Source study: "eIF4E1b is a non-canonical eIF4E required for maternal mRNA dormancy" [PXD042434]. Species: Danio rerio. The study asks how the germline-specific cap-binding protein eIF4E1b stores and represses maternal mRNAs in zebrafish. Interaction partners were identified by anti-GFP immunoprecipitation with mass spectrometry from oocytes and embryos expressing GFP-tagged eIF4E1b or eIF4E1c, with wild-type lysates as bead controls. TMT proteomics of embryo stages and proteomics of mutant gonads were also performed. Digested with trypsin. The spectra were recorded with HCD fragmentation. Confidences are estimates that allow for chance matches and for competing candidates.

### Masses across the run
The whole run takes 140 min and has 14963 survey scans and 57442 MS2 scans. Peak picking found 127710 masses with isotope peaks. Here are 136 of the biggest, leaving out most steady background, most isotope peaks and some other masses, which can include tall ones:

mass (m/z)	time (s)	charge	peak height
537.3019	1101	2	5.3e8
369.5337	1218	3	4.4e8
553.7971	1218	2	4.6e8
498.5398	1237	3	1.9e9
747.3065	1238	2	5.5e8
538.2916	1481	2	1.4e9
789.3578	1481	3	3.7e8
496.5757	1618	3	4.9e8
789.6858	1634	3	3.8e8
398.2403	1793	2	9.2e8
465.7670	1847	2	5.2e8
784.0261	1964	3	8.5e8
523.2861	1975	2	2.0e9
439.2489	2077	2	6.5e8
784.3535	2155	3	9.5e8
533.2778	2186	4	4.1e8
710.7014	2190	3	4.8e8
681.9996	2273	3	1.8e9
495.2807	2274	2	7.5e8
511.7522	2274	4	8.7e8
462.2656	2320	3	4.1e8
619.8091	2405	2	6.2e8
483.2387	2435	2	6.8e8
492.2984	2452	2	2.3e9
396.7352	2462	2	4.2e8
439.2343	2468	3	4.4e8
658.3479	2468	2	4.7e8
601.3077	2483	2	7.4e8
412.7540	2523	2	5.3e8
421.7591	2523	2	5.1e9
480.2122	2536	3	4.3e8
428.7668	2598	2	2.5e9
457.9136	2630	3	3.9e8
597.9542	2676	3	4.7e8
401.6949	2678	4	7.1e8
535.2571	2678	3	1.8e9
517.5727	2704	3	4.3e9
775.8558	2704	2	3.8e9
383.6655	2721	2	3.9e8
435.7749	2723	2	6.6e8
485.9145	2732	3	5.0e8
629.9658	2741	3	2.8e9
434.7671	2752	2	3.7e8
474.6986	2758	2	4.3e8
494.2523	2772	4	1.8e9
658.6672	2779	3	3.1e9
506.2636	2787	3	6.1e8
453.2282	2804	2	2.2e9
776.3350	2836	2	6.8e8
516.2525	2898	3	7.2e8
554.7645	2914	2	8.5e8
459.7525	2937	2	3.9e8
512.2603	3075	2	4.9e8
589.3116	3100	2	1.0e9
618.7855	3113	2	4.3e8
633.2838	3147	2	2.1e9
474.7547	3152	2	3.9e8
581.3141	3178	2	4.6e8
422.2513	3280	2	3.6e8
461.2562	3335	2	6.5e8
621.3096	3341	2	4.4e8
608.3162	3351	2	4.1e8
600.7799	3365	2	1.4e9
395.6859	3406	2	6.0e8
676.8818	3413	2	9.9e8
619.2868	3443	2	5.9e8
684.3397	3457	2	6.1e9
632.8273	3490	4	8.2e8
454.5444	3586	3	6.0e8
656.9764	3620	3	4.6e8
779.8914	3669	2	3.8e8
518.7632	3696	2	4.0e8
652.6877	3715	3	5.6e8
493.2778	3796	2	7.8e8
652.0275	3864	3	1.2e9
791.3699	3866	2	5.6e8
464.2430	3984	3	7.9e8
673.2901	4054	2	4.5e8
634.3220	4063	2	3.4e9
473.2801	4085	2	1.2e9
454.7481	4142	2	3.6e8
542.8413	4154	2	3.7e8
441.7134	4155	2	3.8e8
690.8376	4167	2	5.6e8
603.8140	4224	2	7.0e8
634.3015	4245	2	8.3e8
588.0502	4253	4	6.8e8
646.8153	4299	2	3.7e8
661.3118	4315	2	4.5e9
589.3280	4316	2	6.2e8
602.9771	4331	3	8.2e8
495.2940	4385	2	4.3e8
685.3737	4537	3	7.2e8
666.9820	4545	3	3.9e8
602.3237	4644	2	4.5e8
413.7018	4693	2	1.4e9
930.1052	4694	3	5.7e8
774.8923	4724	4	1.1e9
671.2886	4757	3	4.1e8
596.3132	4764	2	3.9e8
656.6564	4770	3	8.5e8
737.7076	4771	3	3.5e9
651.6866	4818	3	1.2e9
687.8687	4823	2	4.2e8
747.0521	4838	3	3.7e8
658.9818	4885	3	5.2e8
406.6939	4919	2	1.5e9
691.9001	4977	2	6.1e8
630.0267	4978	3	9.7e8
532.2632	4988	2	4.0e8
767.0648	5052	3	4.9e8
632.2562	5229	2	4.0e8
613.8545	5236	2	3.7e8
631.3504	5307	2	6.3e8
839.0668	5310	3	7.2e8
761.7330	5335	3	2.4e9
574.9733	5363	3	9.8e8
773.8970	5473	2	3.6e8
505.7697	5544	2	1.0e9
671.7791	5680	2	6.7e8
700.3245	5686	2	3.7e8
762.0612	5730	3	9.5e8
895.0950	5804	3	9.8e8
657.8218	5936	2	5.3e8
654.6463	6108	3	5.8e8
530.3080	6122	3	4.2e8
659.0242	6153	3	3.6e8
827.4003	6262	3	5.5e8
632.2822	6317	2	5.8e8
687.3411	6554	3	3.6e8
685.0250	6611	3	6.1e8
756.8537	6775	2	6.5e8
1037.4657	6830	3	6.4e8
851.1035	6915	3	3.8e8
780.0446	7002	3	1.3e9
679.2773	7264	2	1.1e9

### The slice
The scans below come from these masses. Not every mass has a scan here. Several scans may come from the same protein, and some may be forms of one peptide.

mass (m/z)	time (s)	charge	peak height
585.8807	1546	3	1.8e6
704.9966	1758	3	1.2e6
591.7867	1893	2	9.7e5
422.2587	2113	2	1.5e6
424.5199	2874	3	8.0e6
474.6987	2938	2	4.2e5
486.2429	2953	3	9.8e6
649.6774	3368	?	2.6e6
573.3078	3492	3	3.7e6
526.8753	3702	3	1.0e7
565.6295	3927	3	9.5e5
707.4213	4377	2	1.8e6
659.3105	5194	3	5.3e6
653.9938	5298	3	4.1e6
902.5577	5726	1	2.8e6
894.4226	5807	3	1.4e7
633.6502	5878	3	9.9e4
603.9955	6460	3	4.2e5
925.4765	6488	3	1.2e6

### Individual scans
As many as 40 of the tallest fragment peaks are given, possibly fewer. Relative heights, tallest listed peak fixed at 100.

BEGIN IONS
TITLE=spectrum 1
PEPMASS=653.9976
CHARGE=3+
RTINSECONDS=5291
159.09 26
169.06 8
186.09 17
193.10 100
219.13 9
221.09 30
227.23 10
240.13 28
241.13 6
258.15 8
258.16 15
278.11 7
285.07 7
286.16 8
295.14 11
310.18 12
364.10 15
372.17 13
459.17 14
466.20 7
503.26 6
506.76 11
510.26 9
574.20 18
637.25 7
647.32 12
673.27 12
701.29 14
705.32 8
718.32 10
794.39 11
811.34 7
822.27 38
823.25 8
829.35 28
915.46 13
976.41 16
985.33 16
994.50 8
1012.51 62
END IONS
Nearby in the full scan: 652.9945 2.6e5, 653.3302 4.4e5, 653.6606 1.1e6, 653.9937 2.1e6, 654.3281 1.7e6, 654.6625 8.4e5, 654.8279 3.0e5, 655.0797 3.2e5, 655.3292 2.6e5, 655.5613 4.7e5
Proposed peptides: {"GYGQWVEKPPISDHFSI": "high"}
Protein: Adenosine deaminase domain-containing protein 1 isoform X1 (adad1, A0AB32T4D5)
Fragment matches:
159.09 immonium W
186.09 internal-GQ
193.10 a_2
219.13 y_2
221.09 b_2
240.13 internal-EK-H2O
258.15 internal-EK
258.16 internal-WV-CO
278.11 b_3
286.16 internal-WV
372.17 internal-GQW
503.26 y_4
506.76 y_9++
510.26 internal-PPISD
647.32 internal-PPISDH
705.32 y_6
915.46 y_8
994.50 y_9-H2O
1012.51 y_9

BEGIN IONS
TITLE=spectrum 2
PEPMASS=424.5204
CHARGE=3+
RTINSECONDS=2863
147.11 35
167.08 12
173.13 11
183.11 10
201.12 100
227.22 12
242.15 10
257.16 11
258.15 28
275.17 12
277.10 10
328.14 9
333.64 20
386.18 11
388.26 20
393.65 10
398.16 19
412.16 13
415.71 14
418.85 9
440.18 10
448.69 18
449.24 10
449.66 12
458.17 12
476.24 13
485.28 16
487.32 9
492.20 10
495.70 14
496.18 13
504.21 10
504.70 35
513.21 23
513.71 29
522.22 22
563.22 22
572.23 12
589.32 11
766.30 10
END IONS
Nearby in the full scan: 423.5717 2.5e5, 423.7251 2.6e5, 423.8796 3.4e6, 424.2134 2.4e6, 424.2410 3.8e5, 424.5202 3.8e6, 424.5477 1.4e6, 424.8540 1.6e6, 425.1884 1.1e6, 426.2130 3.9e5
Proposed peptides: no confident match

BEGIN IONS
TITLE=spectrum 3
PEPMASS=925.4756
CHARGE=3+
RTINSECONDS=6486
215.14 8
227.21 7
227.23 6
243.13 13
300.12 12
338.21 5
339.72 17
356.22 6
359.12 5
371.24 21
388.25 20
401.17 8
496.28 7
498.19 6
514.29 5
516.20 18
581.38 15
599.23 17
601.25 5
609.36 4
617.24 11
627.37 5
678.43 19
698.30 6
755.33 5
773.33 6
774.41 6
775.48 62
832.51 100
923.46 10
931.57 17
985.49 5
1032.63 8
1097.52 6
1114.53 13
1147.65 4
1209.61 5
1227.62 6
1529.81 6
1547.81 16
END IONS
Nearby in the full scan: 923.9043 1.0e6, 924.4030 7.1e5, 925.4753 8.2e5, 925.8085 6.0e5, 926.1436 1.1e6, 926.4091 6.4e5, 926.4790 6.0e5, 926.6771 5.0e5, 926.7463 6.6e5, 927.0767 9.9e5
Proposed peptides: {"ELLASLENDEIPSDTDTVGPPPLPVR": "very high"}
Protein: Adenosine deaminase domain-containing protein 1 isoform X1 (adad1, A0AB32T4D5)
Fragment matches:
215.14 a_2
243.13 b_2
300.12 internal-PSD
338.21 b_3-H2O
339.72 y_6++
356.22 b_3
359.12 internal-END
371.24 y_3
388.25 y_7++
401.17 internal-PSDT
496.28 b_5-H2O
514.29 b_5
516.20 internal-PSDTD
581.38 y_5
609.36 b_6-H2O
617.24 internal-PSDTDT
627.37 b_6
678.43 y_6
774.41 y_15++
775.48 y_7
832.51 y_8
931.57 y_9
985.49 b_9
1032.63 y_10
1114.53 b_10
1147.65 y_11
1209.61 b_11-H2O
1227.62 b_11
1529.81 y_15-H2O
1547.81 y_15

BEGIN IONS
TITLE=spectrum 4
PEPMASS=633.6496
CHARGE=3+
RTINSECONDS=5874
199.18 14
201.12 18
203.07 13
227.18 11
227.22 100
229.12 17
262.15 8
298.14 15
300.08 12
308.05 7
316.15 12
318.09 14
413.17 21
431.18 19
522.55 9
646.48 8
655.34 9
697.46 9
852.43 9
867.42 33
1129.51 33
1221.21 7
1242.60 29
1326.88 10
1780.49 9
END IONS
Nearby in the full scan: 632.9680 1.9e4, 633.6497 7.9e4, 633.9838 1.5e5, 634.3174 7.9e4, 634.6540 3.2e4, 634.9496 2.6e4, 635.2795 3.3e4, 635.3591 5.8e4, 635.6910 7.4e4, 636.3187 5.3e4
Proposed peptides: {"IDDSLIIDFPDHANWK": "high"}
Protein: FinTRIM family, member 97 (ftr78, Q5RIK1)
Fragment matches:
199.18 internal-LI-CO
201.12 a_2
203.07 internal-DS
227.18 internal-LI
229.12 b_2
300.08 internal-DDS-H2O
316.15 a_3
318.09 internal-DDS
413.17 b_4-H2O
431.18 b_4
655.34 y_5
867.42 y_7
1129.51 y_9
1242.60 y_10

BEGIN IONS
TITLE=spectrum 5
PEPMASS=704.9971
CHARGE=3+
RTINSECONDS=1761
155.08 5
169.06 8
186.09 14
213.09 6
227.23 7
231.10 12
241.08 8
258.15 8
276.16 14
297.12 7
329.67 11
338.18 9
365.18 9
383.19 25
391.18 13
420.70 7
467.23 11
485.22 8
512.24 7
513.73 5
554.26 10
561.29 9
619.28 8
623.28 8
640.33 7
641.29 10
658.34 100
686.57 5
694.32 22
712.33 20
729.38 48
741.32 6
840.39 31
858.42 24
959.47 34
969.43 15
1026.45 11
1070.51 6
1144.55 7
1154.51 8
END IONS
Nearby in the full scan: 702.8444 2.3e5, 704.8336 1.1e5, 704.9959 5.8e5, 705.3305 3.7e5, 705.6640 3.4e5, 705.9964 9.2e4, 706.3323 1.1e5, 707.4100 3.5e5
Proposed peptides: {"VTHESSAQEGQTEAPGLDEK": "very high"}
Protein: Ubiquitin carboxyl-terminal hydrolase (uchl3, Q504C0)
Fragment matches:
155.08 internal-PG
186.09 internal-GQ
213.09 internal-TE-H2O
231.10 internal-TE
258.15 y_2-H2O
276.16 y_2
329.67 y_6++
338.18 b_3
383.19 internal-PGLD
391.18 y_3
420.70 b_8++
467.23 b_4
485.22 b_9++
513.73 b_10++
554.26 b_5
561.29 y_5
619.28 b_12-H2O++
623.28 b_6-H2O
640.33 y_6-H2O
641.29 b_6
658.34 y_6
694.32 b_7-H2O
712.33 b_7
729.38 y_7
840.39 b_8
858.42 y_8
959.47 y_9
969.43 b_9
1026.45 b_10
1070.51 y_10-NH3
1144.55 y_11
1154.51 b_11

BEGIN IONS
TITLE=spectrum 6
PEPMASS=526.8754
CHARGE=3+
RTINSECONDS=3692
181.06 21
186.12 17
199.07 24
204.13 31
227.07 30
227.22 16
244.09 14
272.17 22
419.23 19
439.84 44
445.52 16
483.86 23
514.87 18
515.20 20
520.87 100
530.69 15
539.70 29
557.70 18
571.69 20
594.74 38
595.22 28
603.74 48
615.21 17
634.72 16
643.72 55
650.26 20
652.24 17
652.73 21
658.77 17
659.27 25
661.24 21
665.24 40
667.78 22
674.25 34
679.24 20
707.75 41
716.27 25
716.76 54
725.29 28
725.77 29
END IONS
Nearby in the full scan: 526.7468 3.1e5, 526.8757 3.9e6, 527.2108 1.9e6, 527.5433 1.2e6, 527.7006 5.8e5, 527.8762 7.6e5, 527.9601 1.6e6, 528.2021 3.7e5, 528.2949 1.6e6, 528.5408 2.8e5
Proposed peptides: none found

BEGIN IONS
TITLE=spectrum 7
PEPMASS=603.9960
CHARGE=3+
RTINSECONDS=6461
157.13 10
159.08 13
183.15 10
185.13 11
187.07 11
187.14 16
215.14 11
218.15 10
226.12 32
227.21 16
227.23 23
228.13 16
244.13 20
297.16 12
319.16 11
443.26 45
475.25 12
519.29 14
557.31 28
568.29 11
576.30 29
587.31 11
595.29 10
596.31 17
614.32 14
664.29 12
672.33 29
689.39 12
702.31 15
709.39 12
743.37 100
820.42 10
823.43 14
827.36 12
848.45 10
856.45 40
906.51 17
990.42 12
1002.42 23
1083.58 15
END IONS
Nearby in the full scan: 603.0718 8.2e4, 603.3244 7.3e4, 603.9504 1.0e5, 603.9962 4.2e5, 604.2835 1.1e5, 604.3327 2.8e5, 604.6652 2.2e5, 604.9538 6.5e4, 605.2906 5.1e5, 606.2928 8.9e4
Proposed peptides: unassigned
Seems to contain ions of: TFHMFYYMLTGVGDK, charge 3, m/z 603.95; its peaks: y_3 319.16, y_5 475.25, y_6 576.30, b_5 664.29, y_7 689.39, y_8 820.42, b_6 827.36, b_7 990.42

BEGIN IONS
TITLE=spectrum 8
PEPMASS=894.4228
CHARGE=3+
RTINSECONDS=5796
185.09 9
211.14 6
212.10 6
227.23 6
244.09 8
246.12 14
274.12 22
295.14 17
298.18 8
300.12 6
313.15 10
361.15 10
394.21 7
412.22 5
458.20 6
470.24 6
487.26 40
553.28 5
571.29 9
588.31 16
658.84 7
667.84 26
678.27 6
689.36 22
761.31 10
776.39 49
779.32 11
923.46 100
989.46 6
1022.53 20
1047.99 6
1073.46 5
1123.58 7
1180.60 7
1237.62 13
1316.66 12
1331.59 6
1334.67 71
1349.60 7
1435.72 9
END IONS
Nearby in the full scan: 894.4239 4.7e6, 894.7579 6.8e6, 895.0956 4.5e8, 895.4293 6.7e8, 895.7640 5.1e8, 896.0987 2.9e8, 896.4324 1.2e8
Proposed peptides: no peptide assigned
Seems to contain ions of: SWSPLPDSYSQTPGGTVFSTTPGGTR, charge 3, m/z 895.09; its peaks: b_2 274.12, b_3 361.15, b_4 458.20, y_5 487.26, b_5 571.29, y_6 588.31, y_7 689.36, y_8 776.39, y_9 923.46, y_10 1022.53, y_11 1123.58, y_12 1180.60, y_13 1237.62, y_14 1334.67, b_12 1349.60, y_15 1435.72

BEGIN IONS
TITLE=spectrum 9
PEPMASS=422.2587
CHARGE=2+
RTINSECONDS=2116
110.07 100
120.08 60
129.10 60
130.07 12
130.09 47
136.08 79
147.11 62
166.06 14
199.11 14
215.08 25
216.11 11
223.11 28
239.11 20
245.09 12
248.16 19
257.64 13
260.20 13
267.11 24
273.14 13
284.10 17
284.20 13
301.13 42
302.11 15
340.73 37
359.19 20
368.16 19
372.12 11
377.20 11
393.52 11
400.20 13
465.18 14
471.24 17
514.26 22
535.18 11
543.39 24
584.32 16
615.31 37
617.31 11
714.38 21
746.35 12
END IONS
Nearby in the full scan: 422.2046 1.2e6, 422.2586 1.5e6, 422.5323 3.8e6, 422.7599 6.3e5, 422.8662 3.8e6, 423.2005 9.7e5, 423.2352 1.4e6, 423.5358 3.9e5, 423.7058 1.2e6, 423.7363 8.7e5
Proposed peptides: {"YHLGLLK": "very high"}
Protein: Developmentally-regulated GTP-binding protein 2 (drg2, Q6TH20)
Fragment matches:
110.07 immonium H
129.10 y_1-H2O
130.09 y_1-NH3
136.08 immonium Y
147.11 y_1
260.20 y_2
273.14 a_2
284.20 internal-LGL
301.13 b_2
340.73 y_6++
471.24 b_4
543.39 y_5
584.32 b_5

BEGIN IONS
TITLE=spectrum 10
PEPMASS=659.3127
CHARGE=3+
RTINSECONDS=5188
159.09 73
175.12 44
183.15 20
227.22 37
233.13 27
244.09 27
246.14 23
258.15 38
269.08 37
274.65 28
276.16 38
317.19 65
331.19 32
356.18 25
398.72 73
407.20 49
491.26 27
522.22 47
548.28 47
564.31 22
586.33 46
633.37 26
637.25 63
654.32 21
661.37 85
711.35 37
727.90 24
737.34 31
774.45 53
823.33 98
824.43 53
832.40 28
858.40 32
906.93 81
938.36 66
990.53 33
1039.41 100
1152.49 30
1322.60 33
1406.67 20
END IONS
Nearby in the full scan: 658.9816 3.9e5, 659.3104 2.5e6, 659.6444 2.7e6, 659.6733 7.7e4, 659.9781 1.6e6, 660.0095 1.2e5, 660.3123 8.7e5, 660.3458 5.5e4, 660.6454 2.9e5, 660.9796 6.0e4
Proposed peptides: none found

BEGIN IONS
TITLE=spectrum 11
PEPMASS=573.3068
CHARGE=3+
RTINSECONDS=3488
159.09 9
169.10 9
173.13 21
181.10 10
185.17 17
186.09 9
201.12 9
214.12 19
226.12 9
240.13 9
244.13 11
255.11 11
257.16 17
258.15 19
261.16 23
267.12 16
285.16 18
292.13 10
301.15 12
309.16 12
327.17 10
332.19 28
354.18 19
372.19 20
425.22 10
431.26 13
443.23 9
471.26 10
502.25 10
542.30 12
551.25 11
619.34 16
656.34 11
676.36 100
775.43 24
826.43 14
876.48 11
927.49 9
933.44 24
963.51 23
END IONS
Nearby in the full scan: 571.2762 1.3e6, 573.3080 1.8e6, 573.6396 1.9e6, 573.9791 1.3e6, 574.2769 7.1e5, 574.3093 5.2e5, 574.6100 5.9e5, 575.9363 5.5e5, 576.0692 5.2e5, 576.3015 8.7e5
Proposed peptides: {"GGVSAVAGGVSTVGSTVANK": "very high"}
Protein: Uncharacterized protein isoform X1 (zgc:153675, A0A8M2BFL5)
Fragment matches:
173.13 internal-TV-CO
186.09 internal-AN
201.12 internal-TV
214.12 b_3
244.13 y_2-NH3
258.15 y_5-NH3++
261.16 y_2
285.16 internal-VAN
301.15 b_4
332.19 y_3
354.18 b_5-H2O
372.19 b_5
431.26 y_4
471.26 b_6
542.30 b_7
619.34 y_6
656.34 b_9
676.36 y_7
775.43 y_8
876.48 y_9
963.51 y_10

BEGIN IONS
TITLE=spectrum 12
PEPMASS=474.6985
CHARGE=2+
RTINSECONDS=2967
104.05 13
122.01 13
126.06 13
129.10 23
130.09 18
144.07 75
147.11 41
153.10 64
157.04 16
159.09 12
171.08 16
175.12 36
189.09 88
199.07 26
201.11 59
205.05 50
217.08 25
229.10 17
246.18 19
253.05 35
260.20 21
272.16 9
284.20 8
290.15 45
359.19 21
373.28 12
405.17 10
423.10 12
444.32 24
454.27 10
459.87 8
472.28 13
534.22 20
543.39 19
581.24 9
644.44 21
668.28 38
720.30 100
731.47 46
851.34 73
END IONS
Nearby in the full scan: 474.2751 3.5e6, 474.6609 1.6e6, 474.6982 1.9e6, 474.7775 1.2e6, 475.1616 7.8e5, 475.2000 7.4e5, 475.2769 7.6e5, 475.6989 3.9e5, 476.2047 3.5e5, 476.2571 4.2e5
Proposed peptides: no reliable match
Seems to contain ions of: DTSTVALIK, charge 2, m/z 474.28; its peaks: y_1 147.11, b_2 217.08, y_2 260.20, y_3 373.28, y_4 444.32, y_5 543.39, y_6 644.44, y_7 731.47

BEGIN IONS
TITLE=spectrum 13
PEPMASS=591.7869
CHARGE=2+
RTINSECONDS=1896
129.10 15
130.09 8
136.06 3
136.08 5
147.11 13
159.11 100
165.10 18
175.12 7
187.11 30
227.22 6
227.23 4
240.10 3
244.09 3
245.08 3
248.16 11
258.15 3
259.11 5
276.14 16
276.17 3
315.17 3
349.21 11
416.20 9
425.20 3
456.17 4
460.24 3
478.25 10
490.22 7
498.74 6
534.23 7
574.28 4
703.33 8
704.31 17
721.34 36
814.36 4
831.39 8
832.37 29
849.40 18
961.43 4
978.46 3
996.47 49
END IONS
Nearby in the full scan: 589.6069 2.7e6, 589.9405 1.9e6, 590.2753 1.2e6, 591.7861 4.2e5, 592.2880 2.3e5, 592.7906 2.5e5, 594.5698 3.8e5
Proposed peptides: {"SVFQQDETTK": "very high"}
Protein: Adenosine deaminase domain-containing protein 1 isoform X1 (adad1, A0AB32T4D5)
Fragment matches:
129.10 y_1-H2O
130.09 y_1-NH3
147.11 y_1
159.11 a_2
187.11 b_2
244.09 internal-QD
245.08 internal-DE
248.16 y_2
276.14 internal-FQ
349.21 y_3
416.20 y_7-H2O++
425.20 y_7++
460.24 y_4-H2O
478.25 y_4
490.22 y_8-NH3++
498.74 y_8++
703.33 y_6-H2O
704.31 y_6-NH3
721.34 y_6
831.39 y_7-H2O
832.37 y_7-NH3
849.40 y_7
978.46 y_8-H2O
996.47 y_8

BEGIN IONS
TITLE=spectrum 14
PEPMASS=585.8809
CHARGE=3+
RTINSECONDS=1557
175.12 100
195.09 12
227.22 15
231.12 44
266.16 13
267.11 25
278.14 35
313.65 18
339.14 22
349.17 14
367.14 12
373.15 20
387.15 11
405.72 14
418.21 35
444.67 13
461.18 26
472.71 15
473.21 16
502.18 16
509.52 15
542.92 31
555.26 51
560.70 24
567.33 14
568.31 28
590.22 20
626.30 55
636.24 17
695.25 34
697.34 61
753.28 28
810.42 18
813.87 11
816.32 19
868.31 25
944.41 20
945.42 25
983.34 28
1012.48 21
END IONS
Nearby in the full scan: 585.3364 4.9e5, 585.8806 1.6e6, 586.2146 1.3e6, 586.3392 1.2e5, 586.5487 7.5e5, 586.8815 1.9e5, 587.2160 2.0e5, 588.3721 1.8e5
Proposed peptides: unknown
Seems to contain ions of: KHEAFESDLAAHQDR, charge 3, m/z 585.28; its peaks: y_1 175.12, b_2 266.16, y_3 418.21, y_4 555.26, y_5 626.30, y_6 697.34, y_7 810.42, b_8 944.41, y_9 1012.48

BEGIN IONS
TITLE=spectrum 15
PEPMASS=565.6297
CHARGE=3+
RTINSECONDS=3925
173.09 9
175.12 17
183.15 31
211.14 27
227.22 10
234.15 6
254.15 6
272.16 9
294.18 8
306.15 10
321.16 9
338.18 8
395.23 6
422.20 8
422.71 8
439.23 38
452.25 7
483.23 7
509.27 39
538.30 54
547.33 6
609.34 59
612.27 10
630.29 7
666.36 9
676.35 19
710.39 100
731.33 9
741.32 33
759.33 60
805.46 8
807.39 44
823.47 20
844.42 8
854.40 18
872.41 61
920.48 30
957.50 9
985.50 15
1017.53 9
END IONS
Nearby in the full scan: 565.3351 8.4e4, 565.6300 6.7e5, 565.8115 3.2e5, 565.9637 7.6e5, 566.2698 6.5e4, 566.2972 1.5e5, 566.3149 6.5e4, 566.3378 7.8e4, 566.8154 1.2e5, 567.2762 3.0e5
Proposed peptides: {"ESQREELLTAVTYR": "very high"}
Protein: Adenosine deaminase domain-containing protein 1 isoform X1 (adad1, A0AB32T4D5)
Fragment matches:
173.09 internal-TA
175.12 y_1
254.15 internal-TAV-H2O
272.16 internal-TAV
321.16 y_2-NH3
338.18 y_2
422.20 y_3-NH3
439.23 y_3
483.23 b_4-H2O
538.30 y_4
609.34 y_5
612.27 b_5-H2O
630.29 b_5
710.39 y_6
731.33 a_6
741.32 b_6-H2O
759.33 b_6
805.46 y_7-H2O
823.47 y_7
844.42 a_7
854.40 b_7-H2O
872.41 b_7
957.50 a_8
985.50 b_8

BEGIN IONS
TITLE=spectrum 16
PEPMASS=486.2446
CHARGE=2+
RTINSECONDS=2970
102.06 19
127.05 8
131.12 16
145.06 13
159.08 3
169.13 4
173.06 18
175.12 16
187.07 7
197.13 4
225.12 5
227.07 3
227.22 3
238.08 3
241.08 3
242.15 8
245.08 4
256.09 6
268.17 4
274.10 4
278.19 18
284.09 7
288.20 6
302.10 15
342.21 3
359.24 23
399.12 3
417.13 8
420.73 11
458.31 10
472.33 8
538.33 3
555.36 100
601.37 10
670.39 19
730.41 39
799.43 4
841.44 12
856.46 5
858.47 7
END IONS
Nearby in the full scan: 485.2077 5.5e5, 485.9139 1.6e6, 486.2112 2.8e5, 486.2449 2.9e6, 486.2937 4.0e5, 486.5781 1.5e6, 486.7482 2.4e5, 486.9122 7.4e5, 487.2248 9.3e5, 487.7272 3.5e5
Proposed peptides: no confident match
Seems to contain ions of: LQEEIALR, charge 2, m/z 486.28; its peaks: y_1 175.12, b_2 242.15, y_2 288.20, y_3 359.24, y_4 472.33, y_5 601.37, y_6 730.41, y_7 858.47

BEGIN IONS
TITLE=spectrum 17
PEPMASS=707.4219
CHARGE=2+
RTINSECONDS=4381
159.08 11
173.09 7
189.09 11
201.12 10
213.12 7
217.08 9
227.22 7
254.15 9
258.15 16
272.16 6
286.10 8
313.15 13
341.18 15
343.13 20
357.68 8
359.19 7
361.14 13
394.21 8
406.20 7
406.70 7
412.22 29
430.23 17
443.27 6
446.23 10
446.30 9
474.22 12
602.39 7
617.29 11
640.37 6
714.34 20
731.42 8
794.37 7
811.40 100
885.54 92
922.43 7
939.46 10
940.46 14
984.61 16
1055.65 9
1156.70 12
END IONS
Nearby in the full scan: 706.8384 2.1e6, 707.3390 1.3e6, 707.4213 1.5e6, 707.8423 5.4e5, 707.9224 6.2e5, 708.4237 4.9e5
Proposed peptides: {"SAVTAVPSVGVSLVK": "very high"}
Protein: Uncharacterized protein isoform X1 (zgc:153675, A0A8M2BFL5)
Fragment matches:
159.08 b_2
173.09 internal-TA
201.12 internal-VT
254.15 internal-AVT-H2O
258.15 b_3
272.16 internal-AVT
341.18 b_4-H2O
359.19 b_4
412.22 b_5-H2O
430.23 b_5
443.27 y_9++
446.30 y_4
602.39 y_6
885.54 y_9
984.61 y_10
1055.65 y_11
1156.70 y_12

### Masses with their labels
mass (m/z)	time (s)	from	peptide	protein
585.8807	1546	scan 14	unassigned	-
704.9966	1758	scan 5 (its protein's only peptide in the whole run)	VTHESSAQEGQTEAPGLDEK	uchl3 (rests on one peptide)
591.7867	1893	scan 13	SVFQQDETTK	adad1
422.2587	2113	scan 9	YHLGLLK	drg2
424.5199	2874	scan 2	unassigned	-
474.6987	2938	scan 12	unassigned	-
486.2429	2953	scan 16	unassigned	-
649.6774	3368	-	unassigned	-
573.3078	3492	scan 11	GGVSAVAGGVSTVGSTVANK	Uncharacterized protein isoform X1 (A0A8M2BFL5)
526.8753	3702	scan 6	unassigned	-
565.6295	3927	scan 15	ESQREELLTAVTYR	adad1
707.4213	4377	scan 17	SAVTAVPSVGVSLVK	Uncharacterized protein isoform X1 (A0A8M2BFL5)
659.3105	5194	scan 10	unassigned	-
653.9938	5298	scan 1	GYGQWVEKPPISDHFSI	adad1
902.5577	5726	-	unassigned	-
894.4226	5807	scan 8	unassigned	-
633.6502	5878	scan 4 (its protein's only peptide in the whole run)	IDDSLIIDFPDHANWK	ftr78 (rests on one peptide)
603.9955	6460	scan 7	unassigned	-
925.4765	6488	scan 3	ELLASLENDEIPSDTDTVGPPPLPVR	adad1

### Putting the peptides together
- Scans 1, 3, 13 and 15: 4 peptides of Adenosine deaminase domain-containing protein 1 isoform X1 (adad1, A0AB32T4D5). These scans cover residues 138-163, 283-292, 504-517 and 541-557 of its 557 residues.
- Scans 11 and 17: 2 peptides of Uncharacterized protein isoform X1 (zgc:153675, A0A8M2BFL5). These scans cover residues 127-161 of its 173 residues.